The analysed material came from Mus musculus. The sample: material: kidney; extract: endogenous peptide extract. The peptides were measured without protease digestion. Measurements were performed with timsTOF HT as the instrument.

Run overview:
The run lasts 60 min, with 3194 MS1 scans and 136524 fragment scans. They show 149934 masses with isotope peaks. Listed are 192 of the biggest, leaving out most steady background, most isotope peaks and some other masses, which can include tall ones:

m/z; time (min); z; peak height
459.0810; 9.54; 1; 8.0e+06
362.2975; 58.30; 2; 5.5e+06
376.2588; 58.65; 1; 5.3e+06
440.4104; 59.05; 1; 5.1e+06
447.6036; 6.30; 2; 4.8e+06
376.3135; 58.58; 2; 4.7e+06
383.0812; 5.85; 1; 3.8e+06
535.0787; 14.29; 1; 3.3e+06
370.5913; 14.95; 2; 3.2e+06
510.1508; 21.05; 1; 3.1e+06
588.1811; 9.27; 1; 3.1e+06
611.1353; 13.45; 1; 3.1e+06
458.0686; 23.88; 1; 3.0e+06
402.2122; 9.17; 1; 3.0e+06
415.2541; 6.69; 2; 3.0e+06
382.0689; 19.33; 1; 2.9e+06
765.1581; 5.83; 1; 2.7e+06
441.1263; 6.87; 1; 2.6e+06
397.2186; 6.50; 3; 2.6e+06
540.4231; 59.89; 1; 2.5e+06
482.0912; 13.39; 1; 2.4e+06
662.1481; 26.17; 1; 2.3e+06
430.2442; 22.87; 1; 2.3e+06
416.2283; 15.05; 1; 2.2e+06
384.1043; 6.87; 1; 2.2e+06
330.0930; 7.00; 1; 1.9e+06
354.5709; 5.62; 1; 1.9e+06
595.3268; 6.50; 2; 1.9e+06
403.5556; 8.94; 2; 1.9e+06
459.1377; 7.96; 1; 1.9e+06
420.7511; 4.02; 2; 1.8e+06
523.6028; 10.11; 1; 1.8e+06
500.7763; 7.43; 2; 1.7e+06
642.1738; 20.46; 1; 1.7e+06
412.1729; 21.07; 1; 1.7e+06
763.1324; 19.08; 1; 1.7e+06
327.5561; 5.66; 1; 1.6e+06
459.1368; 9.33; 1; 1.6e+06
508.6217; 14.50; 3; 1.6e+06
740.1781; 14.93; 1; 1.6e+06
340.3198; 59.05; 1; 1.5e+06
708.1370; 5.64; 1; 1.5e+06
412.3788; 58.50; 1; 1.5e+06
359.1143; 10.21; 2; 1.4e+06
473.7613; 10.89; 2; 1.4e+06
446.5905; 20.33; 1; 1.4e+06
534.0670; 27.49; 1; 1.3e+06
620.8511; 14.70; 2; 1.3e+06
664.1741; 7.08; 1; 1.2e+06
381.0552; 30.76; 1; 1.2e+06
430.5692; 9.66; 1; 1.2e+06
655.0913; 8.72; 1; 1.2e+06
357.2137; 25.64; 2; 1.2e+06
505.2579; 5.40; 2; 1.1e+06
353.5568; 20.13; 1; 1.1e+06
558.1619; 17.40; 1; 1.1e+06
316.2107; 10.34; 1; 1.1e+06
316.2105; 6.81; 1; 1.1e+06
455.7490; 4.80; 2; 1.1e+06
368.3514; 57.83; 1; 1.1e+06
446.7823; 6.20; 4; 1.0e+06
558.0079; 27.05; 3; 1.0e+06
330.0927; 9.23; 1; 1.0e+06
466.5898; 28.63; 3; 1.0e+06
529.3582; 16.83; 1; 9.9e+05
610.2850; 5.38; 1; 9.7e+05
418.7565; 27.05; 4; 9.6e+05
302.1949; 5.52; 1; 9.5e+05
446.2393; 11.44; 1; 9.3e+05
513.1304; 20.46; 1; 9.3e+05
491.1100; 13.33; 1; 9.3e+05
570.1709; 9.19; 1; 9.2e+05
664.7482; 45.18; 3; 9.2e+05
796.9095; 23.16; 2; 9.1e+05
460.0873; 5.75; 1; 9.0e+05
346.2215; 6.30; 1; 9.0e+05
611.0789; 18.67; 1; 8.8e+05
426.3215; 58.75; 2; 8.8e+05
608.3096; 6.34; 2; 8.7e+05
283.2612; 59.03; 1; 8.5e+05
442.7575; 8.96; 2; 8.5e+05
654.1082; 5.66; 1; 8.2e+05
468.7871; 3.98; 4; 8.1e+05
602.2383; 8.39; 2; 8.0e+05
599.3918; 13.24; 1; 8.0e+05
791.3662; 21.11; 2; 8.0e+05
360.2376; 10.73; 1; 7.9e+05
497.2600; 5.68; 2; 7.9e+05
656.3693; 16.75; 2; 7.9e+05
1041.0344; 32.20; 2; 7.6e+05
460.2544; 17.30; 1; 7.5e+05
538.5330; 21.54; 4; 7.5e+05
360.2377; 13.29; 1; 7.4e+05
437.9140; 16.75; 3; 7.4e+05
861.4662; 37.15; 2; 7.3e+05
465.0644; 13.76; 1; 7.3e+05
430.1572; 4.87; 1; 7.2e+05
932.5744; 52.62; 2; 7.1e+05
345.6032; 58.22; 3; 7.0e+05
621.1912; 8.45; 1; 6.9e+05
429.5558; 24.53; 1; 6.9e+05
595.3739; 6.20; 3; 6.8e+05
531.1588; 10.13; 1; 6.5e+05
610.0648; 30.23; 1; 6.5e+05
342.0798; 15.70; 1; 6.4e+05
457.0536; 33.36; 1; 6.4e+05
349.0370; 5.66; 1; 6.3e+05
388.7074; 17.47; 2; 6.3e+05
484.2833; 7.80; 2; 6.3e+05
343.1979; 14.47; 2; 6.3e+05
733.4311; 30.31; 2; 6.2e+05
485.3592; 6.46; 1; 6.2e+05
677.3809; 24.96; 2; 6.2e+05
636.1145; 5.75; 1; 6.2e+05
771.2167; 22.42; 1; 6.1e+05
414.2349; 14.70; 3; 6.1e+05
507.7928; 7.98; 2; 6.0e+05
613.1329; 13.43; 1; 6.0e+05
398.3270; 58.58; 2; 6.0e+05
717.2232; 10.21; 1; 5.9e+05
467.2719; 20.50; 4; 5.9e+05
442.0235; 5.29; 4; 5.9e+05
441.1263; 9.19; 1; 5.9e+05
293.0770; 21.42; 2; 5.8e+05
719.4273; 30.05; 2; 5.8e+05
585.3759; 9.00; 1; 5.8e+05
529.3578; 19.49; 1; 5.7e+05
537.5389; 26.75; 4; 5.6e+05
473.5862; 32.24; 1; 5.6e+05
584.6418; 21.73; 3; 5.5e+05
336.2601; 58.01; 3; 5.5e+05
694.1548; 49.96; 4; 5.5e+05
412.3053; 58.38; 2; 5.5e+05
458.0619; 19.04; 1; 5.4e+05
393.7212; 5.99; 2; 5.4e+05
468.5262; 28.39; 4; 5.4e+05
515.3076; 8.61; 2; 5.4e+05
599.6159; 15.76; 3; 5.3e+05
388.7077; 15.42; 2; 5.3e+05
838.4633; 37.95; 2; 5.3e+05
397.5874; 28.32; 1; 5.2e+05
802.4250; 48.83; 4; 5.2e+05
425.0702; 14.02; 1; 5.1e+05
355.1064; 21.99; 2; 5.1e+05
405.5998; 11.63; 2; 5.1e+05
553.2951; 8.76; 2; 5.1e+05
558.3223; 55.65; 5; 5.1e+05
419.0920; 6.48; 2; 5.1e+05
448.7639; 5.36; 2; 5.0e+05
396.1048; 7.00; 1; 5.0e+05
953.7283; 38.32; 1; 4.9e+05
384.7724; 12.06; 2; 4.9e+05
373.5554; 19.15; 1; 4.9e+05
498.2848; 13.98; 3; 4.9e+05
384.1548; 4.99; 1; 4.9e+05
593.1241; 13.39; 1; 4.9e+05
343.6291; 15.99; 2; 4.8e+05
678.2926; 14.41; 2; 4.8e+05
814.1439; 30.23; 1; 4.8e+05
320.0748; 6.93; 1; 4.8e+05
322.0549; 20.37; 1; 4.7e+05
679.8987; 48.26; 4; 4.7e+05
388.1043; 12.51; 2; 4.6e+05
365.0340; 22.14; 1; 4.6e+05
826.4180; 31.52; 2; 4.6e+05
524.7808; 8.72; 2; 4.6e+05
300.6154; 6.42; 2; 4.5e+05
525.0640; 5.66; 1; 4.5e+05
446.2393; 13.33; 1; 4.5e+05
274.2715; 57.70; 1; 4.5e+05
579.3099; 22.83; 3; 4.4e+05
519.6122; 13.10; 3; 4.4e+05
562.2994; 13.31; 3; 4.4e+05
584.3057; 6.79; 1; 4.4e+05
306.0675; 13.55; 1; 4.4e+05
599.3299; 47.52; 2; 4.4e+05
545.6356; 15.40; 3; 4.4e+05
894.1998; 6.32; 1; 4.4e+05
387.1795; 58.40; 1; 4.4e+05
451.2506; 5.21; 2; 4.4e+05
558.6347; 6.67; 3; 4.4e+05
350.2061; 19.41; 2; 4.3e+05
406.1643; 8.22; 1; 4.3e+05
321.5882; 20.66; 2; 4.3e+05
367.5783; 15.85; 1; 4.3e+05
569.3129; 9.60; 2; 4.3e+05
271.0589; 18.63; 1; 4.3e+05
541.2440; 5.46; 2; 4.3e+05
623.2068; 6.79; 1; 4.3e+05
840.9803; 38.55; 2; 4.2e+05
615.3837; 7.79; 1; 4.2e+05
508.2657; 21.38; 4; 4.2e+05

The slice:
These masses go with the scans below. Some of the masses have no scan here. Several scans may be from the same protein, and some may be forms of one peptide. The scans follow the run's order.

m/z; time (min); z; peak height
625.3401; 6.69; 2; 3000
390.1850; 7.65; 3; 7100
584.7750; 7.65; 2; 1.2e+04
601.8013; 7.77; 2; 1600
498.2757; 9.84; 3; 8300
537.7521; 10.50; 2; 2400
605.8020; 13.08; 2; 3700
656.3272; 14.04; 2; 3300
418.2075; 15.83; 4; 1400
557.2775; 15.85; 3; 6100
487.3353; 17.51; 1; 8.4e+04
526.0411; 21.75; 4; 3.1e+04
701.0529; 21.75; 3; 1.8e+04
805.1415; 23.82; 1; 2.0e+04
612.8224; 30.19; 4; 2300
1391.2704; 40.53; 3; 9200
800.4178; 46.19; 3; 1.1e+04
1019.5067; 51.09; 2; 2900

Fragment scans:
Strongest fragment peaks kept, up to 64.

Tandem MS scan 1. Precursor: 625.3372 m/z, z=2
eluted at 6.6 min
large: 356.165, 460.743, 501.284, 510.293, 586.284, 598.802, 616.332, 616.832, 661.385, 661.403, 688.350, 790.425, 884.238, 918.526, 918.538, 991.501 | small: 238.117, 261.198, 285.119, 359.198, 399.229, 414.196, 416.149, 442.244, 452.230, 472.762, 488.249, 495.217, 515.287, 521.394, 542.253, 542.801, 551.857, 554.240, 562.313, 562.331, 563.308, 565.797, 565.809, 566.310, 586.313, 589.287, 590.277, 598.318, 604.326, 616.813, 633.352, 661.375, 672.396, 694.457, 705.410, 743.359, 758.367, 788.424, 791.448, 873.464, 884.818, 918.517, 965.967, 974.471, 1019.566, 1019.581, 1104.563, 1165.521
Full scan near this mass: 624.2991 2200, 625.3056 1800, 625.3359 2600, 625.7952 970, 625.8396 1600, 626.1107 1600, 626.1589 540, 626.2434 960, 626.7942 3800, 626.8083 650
Best candidate: TETKEVQSSLK
Conf.: 95%
Source protein: C-C motif chemokine 9 (Ccl9, P51670)
Labelled peaks:
ion	m/z
y9++	510.293
y7	790.425
y6	661.385
prec-H2O++	616.332
b6	688.350
y9-H2O++	501.284
y8	918.526
b8++	452.230
b5	589.287
prec-NH3++	616.813
y9	1019.566
y10-H2O++	565.809
y5	562.313

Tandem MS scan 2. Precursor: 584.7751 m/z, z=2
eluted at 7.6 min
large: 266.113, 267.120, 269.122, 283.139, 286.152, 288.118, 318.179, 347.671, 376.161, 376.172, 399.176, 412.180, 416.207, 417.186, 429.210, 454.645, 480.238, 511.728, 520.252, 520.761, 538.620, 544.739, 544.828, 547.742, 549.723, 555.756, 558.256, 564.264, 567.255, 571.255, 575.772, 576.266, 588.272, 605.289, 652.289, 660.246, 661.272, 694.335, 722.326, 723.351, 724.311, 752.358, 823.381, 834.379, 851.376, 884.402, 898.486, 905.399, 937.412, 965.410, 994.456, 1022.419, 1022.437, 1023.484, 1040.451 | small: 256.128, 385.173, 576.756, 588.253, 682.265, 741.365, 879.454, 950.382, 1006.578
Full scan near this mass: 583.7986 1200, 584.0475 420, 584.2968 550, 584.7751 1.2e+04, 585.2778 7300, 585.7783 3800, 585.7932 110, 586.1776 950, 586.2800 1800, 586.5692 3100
Best candidate: ERMFSAENGK
Conf.: 99%
Source protein: Transaldolase (Taldo1, Q93092)
Labelled peaks:
ion	m/z
prec-H2O++	575.772
y9++	520.252
prec-NH3++	576.266
b7	851.376
y3	318.179
b6	722.326
b4	564.264
y4-H2O	429.210
y6	605.289
b3	417.186
a7	823.381
b3-H2O	399.176
b8	965.410
y6-NH3	588.272
b9++	511.728
b2-NH3	269.122
a6	694.335
y7	752.358
SAE internal	288.118
b2	286.152
b9	1022.437

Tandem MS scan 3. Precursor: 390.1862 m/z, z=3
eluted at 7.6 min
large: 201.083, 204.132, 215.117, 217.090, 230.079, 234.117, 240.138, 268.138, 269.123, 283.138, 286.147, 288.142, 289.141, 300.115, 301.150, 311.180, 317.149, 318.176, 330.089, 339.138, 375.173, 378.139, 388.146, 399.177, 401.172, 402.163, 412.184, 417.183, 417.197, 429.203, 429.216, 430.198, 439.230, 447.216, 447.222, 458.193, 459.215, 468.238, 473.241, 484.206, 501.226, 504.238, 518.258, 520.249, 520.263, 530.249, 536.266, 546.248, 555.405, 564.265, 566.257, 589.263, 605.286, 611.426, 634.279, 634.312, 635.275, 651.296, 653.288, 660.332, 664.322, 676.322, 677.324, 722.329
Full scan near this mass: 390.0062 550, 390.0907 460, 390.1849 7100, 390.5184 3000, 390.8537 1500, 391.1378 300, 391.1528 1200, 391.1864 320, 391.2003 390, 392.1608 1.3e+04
The same neutral mass as scan 2, in a different charge state and at about the same time. Shared peaks include that scan's b2, b3, b4, b6, y3, y6 and y9++.
Best candidate: ERMFSAENGK
Conf.: 99%
Source protein: Transaldolase (Taldo1, Q93092)
Labelled peaks:
ion	m/z
b2	286.147
y5	518.258
a4	536.266
b2-NH3	269.123
y6	605.286
y4	447.222
y4-H2O	429.203
y4-NH3	430.198
b5	651.296
y3	318.176
b4	564.265
y5-NH3	501.226
b3-H2O	399.177
y2	204.132
b5-H2O++	317.149
b4-H2O	546.248
SAEN internal	402.163
b3	417.197
b2-H2O	268.138
y9++	520.249
y3-NH3	301.150
b7-H2O++	417.183
b6	722.329

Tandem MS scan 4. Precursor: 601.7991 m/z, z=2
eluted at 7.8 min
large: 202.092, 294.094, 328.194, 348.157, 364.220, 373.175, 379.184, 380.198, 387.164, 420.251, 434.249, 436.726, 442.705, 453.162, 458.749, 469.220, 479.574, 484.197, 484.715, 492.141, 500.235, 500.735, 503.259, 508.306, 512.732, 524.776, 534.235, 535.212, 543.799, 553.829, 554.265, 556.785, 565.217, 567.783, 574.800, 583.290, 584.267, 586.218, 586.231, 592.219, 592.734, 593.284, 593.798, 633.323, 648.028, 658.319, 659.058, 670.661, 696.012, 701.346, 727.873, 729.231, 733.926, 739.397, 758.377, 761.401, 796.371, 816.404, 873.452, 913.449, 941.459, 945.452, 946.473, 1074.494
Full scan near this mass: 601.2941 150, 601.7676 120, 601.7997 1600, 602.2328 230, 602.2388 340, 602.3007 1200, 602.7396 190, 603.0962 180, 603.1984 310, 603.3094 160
Best candidate: KEETDPLQDK
Conf.: 70%
Source protein: Protein FAM210A (Fam210a, Q8BGY7), if the peptide is right
Labelled peaks:
ion	m/z
prec-NH3++	593.284
y9	1074.494
b8	941.459
b5-NH3	586.231
y7	816.404
b7-NH3	796.371
y8	945.452
y3-NH3	373.175

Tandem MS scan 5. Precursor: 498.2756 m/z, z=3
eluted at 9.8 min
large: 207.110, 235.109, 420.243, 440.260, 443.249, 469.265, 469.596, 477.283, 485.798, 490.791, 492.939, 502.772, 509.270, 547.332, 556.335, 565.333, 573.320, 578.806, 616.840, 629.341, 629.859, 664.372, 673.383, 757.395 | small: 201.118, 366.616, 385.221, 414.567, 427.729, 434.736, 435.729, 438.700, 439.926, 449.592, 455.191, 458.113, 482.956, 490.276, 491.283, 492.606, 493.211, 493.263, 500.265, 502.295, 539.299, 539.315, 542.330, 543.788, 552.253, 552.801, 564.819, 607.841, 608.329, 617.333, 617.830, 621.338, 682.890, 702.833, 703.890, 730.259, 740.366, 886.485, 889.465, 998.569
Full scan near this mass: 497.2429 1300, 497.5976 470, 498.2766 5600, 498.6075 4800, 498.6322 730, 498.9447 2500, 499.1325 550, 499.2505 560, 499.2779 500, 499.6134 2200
Best candidate: SFIKQQRDTKLE
Conf.: 99%
Source protein: Glucose-6-phosphate isomerase (Gpi, P06745)
Labelled peaks:
ion	m/z
y9++	573.320
y10++	629.859
b10++	616.840
a2	207.110
y11+++ isotope	469.596
y11+++	469.265
y8++	509.270
b2	235.109
b11++	673.383
y10+++	420.243
b11-H2O++	664.372
b9-H2O++	543.788
b8-H2O++	493.263
b9++	552.801
y10-NH3++	621.338
b10-NH3++	608.329
b10-H2O++	607.841
prec-NH3+++	492.606
y8-H2O++	500.265
y7	889.465
KQQ internal	385.221

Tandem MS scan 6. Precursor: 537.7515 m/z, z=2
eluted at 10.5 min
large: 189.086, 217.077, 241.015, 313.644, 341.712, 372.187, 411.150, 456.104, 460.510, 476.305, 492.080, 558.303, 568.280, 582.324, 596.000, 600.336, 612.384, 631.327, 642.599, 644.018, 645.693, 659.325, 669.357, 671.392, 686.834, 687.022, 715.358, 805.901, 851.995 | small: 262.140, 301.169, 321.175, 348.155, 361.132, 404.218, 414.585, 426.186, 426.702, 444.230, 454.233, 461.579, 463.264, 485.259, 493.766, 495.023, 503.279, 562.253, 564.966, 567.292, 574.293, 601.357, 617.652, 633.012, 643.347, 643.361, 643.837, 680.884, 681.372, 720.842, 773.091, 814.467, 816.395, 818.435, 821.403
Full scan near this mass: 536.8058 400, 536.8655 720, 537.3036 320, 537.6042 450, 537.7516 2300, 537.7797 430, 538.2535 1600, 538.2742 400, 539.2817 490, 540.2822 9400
Best candidate: EETDPLQDK
Conf.: 99%
Source protein: Protein FAM210A (Fam210a, Q8BGY7)
Labelled peaks:
ion	m/z
y5	600.336
y6	715.358
y3-H2O	372.187
y5-H2O	582.324
y2	262.140
y4	503.279
y7	816.395

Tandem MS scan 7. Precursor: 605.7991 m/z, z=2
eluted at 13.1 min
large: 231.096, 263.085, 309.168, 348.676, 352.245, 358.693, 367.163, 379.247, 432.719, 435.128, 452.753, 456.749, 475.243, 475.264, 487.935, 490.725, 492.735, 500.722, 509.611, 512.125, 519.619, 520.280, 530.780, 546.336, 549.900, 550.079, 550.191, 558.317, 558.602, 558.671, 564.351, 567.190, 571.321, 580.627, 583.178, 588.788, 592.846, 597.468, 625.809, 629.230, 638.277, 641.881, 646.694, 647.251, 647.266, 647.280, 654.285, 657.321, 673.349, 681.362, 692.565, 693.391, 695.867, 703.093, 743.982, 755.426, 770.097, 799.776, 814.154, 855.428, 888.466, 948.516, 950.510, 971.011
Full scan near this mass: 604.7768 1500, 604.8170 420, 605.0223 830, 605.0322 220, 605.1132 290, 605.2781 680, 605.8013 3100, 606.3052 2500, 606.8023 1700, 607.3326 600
Best candidate: GPKPALPEGTED
Conf.: 90%
Source protein: Gelsolin (Gsn, P13020)
Labelled peaks:
ion	m/z
b6	564.351
y5	550.191
y6	647.251
b10	948.516
b6-H2O	546.336
y2	263.085
y6-H2O	629.230

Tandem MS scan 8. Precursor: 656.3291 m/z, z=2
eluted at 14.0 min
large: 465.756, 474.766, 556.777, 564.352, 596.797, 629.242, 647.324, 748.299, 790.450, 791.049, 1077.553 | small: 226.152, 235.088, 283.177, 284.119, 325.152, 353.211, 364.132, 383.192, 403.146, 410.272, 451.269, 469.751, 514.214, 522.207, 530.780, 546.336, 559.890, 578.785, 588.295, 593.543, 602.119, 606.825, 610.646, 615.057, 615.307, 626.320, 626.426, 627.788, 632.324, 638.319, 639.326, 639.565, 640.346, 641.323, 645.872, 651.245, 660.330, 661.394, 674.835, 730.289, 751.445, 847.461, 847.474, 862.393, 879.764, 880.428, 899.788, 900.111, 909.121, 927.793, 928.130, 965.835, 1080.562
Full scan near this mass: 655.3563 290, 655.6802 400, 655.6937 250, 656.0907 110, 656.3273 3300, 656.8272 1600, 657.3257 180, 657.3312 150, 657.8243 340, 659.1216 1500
Against scan 7, the neutral mass is about 101.06 Da heavier. The peaks in common include scan 7's b6. Shifted by that mass: scan 7's y5 to 651.245 (y6 here), y6 to 748.299 (y7 here).
Best candidate: GPKPALPEGTEDT
Conf.: 99%
Source protein: Gelsolin (Gsn, P13020)
Labelled peaks:
ion	m/z
b6	564.352
y7	748.299
b12++	596.797
PEGTED internal	629.242
b8	790.450
prec-H2O++	647.324
b11	1077.553
b10++	474.766
b10-H2O++	465.756
b9	847.461
y5	522.207
y7-H2O	730.289
b6-H2O	546.336
GTED internal	403.146
y6	651.245
PEGTE internal	514.214
b3	283.177
b11-NH3++	530.780
b7	661.394
y3	364.132
b5	451.269

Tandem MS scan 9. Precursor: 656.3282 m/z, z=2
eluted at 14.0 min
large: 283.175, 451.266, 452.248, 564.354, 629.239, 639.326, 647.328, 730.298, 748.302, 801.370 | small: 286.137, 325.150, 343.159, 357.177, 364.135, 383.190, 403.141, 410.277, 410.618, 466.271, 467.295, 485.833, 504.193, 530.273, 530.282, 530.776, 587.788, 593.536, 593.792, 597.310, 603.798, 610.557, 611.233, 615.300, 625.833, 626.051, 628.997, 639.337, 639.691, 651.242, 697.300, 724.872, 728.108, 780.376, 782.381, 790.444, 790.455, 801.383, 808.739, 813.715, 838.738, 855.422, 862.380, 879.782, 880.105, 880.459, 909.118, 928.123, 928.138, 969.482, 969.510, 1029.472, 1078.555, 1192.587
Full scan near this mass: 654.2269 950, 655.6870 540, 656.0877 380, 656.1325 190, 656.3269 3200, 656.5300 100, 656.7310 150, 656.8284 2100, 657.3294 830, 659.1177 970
Same precursor as scan 8 and at about the same time. Recurring here: scan 8's b3, b5, b6, b8, y3, y6 and y7.
Best candidate: GPKPALPEGTEDT
Conf.: 99%
Source protein: Gelsolin (Gsn, P13020)
Labelled peaks:
ion	m/z
b6	564.354
y7	748.302
y7-H2O	730.298
PEGTED internal	629.239
b3	283.175
prec-H2O++	647.328
b5	451.266
b8	790.444
b11-NH3++	530.776
b12-H2O++	587.788
b12	1192.587
y3	364.135
KPAL internal	410.277
y5-H2O	504.193
b11-H2O++	530.273
y10	1029.472
y6	651.242

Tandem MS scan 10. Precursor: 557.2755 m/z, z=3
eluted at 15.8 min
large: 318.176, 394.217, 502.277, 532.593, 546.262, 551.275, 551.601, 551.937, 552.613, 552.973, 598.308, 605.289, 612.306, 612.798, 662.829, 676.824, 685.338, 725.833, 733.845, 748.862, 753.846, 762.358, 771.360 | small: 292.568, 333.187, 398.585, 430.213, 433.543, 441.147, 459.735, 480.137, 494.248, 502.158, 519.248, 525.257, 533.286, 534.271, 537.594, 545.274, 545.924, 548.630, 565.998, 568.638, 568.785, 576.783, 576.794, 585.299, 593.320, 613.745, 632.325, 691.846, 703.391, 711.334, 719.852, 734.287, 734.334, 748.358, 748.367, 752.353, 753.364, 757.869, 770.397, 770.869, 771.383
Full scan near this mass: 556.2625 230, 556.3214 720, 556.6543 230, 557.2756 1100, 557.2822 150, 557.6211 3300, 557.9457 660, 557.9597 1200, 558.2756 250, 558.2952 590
Against scan 2, the neutral mass is about 501.27 Da heavier. The peaks in common include that scan's y3, y6 and y7. Shifted by that mass, divided by the ion's charge: that scan's b9++ to 762.358 (b13++ here).
Best candidate: RMLTERMFSAENGK
Conf.: 99%
Source protein: Transaldolase (Taldo1, Q93092)
Labelled peaks:
ion	m/z
b11++	676.824
prec-NH3+++	551.601
b12++	733.845
b13++	762.358
y3	318.176
prec-H2O+++	551.275
b6++	394.217
y6	605.289
y13-H2O++ isotope	748.862
b10++	612.306
b13-NH3++	753.846
b4	502.277
b13-H2O++	753.364
y13-H2O++	748.358
b9++	576.783
b7++	459.735
y7-H2O	734.334
b6-NH3	770.397
y7	752.353
y12++	691.846

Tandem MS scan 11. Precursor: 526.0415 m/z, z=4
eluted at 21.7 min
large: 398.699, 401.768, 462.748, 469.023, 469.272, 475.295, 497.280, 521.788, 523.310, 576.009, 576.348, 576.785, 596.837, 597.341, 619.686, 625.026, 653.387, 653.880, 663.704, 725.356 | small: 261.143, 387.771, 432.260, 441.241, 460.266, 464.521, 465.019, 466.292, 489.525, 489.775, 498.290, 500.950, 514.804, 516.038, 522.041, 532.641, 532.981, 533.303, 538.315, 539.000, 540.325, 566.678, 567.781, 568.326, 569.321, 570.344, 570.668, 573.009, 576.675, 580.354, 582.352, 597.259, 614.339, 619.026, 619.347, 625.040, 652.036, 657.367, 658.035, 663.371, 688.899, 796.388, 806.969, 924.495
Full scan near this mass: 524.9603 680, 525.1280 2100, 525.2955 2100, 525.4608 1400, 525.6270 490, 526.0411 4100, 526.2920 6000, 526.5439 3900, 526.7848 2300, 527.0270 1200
Best candidate: [Acetyl]-ADPRDKALQDYRKKLLE
Conf.: 99%
Source protein: 26S proteasome regulatory subunit 10B (Psmc6, P62334)
Labelled peaks:
ion	m/z
y7++	475.295
y15+++	625.026
y15++++	469.023
b10++	576.785
y15++++ isotope	469.272
PRDK internal	497.280
y16+++ isotope	663.704
y9++ isotope	597.341
y9++	596.837
prec-NH3++++	521.788
y10++	653.387
b6	725.356
b7++	398.699
y11++	688.899
y16+++	663.371
b16+++	652.036
b5	597.259
b15+++	614.339
b7	796.388
y2	261.143
y7-H2O++	466.292
prec-NH3++++ isotope	522.041
b10-H2O++	567.781

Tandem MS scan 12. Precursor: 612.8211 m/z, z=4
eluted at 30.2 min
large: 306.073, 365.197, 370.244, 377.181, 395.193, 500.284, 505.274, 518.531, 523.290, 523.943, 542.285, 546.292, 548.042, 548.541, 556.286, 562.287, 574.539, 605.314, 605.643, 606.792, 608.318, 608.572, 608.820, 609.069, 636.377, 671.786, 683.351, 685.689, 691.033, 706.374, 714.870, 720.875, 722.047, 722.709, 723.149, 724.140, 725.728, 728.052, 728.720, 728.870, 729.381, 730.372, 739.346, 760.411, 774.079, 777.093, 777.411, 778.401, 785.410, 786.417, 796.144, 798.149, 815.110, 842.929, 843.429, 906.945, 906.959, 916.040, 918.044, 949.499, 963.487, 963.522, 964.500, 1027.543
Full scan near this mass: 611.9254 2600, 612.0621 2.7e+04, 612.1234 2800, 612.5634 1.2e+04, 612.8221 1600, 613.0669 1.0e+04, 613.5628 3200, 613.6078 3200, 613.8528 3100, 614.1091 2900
Best candidate: [Acetyl]-SGSPVKRQRMESALDQLKQFT
Conf.: 90%
Source protein: Transaldolase (Taldo1, Q93092)
Labelled peaks:
ion	m/z
b15++ isotope	843.429
b15+++	562.287
y4	523.290
b13++	728.870
b15++	842.929
b19+++	728.052
b16++	906.959
prec-H2O++++	608.318
b17++	963.487
y5	636.377
prec-NH3++++	608.572
b14++	785.410
b18++	1027.543
y18+++	725.728
y4-H2O	505.274
b14+++	523.943
QLK internal	370.244
y3	395.193
y3-H2O	377.181

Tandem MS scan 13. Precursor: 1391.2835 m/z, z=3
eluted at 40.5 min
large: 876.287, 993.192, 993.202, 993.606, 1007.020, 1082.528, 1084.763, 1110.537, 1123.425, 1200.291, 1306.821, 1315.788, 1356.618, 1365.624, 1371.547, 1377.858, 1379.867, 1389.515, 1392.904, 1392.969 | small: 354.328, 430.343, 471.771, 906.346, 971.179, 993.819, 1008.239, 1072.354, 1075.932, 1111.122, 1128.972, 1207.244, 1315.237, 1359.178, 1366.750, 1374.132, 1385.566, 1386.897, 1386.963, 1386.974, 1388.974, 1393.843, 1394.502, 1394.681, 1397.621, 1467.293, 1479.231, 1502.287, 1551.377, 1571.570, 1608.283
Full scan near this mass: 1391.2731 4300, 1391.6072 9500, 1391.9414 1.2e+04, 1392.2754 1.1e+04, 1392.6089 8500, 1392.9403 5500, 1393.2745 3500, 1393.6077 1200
Best candidate: unknown

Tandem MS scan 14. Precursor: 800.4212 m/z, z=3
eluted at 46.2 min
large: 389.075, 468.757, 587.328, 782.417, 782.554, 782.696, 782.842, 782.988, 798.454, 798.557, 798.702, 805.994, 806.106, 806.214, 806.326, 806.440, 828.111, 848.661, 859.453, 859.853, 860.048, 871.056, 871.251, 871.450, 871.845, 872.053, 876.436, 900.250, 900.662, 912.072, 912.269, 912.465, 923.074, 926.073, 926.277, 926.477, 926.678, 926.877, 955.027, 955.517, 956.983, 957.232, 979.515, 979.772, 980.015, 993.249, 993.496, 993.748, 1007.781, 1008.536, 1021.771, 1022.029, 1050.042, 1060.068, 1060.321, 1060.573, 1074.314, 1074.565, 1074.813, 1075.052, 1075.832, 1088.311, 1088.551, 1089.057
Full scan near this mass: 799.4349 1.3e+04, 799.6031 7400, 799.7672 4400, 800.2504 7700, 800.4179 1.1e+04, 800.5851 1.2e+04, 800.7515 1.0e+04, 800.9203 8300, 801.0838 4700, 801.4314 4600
Best candidate: none found

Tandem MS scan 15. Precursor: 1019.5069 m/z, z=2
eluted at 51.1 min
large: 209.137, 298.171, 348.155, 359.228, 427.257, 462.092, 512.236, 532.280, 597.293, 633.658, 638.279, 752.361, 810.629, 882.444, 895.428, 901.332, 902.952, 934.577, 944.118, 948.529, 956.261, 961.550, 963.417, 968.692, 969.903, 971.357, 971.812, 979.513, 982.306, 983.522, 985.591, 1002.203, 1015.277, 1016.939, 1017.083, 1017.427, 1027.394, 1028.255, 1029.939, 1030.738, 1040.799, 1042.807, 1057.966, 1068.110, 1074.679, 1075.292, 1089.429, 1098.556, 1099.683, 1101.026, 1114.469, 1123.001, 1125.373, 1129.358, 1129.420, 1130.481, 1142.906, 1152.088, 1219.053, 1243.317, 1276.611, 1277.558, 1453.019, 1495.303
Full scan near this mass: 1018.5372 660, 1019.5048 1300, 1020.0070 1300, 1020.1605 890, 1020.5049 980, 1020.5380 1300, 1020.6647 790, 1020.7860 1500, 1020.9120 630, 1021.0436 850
Best candidate: [Acetyl]-ASILDEYEDSLSRSAVLQ
Conf.: 60%
Source protein: Vacuolar protein sorting-associated protein 18 homolog (Vps18, Q8R307), if the peptide is right
Labelled peaks:
ion	m/z
b4	427.257
b8	963.417
y3	359.228
b13-H2O++	752.361

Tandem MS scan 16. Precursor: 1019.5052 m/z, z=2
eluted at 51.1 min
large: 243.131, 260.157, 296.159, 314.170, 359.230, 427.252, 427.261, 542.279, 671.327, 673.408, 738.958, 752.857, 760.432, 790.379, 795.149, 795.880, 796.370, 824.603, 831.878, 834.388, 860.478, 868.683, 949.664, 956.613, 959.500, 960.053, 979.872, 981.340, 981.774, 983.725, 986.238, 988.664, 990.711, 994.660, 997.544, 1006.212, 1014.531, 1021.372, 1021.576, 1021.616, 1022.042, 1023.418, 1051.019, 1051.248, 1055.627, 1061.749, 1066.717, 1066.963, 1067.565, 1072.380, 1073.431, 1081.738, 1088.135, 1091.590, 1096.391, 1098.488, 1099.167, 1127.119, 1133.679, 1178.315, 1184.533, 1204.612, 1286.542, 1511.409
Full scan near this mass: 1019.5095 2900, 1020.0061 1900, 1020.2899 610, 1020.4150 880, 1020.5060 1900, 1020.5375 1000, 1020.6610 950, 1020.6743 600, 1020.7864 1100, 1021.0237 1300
Best candidate: [Acetyl]-ASILDEYEDSLSRSAVLQ
Conf.: 99%
Source protein: Vacuolar protein sorting-associated protein 18 homolog (Vps18, Q8R307)
Labelled peaks:
ion	m/z
y2	260.157
b6	671.327
b4	427.252
b3	314.170
b7	834.388
b14-H2O++	795.880
y3	359.230
b5	542.279
b15-NH3++	831.878
b14-NH3++	796.370
b3-H2O	296.159
y7	760.432
y2-NH3	243.131
y6	673.408
b13-NH3++	752.857
y11	1204.612

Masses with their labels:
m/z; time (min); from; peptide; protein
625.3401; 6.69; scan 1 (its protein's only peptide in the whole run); TETKEVQSSLK; Ccl9 (rests on one peptide)
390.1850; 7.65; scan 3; ERMFSAENGK; Taldo1
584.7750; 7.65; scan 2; ERMFSAENGK; Taldo1
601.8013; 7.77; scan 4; KEETDPLQDK (uncertain); Fam210a, if the peptide is right
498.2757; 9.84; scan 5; SFIKQQRDTKLE; Gpi
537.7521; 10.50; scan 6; EETDPLQDK; Fam210a
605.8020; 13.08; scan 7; GPKPALPEGTED; Gsn
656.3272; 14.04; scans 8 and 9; GPKPALPEGTEDT; Gsn
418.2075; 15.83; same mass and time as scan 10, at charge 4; RMLTERMFSAENGK; Taldo1
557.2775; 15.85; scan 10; RMLTERMFSAENGK; Taldo1
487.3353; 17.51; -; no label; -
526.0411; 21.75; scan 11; [Acetyl]-ADPRDKALQDYRKKLLE; Psmc6
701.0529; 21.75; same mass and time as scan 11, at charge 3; [Acetyl]-ADPRDKALQDYRKKLLE; Psmc6
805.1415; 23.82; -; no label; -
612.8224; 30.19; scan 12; [Acetyl]-SGSPVKRQRMESALDQLKQFT; Taldo1
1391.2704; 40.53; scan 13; no label; -
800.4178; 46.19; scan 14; no label; -
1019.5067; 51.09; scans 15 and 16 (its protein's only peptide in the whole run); [Acetyl]-ASILDEYEDSLSRSAVLQ; Vps18 (rests on one peptide)

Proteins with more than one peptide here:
- Scans 2, 3, 10 and 12: 3 peptides of Transaldolase (Taldo1, Q93092). These scans cover residues 2-22 and 324-337 of its 337 residues.
- Scans 7, 8 and 9: 2 peptides of Gelsolin (Gsn, P13020). These scans cover residues 273-285 of its 780 residues.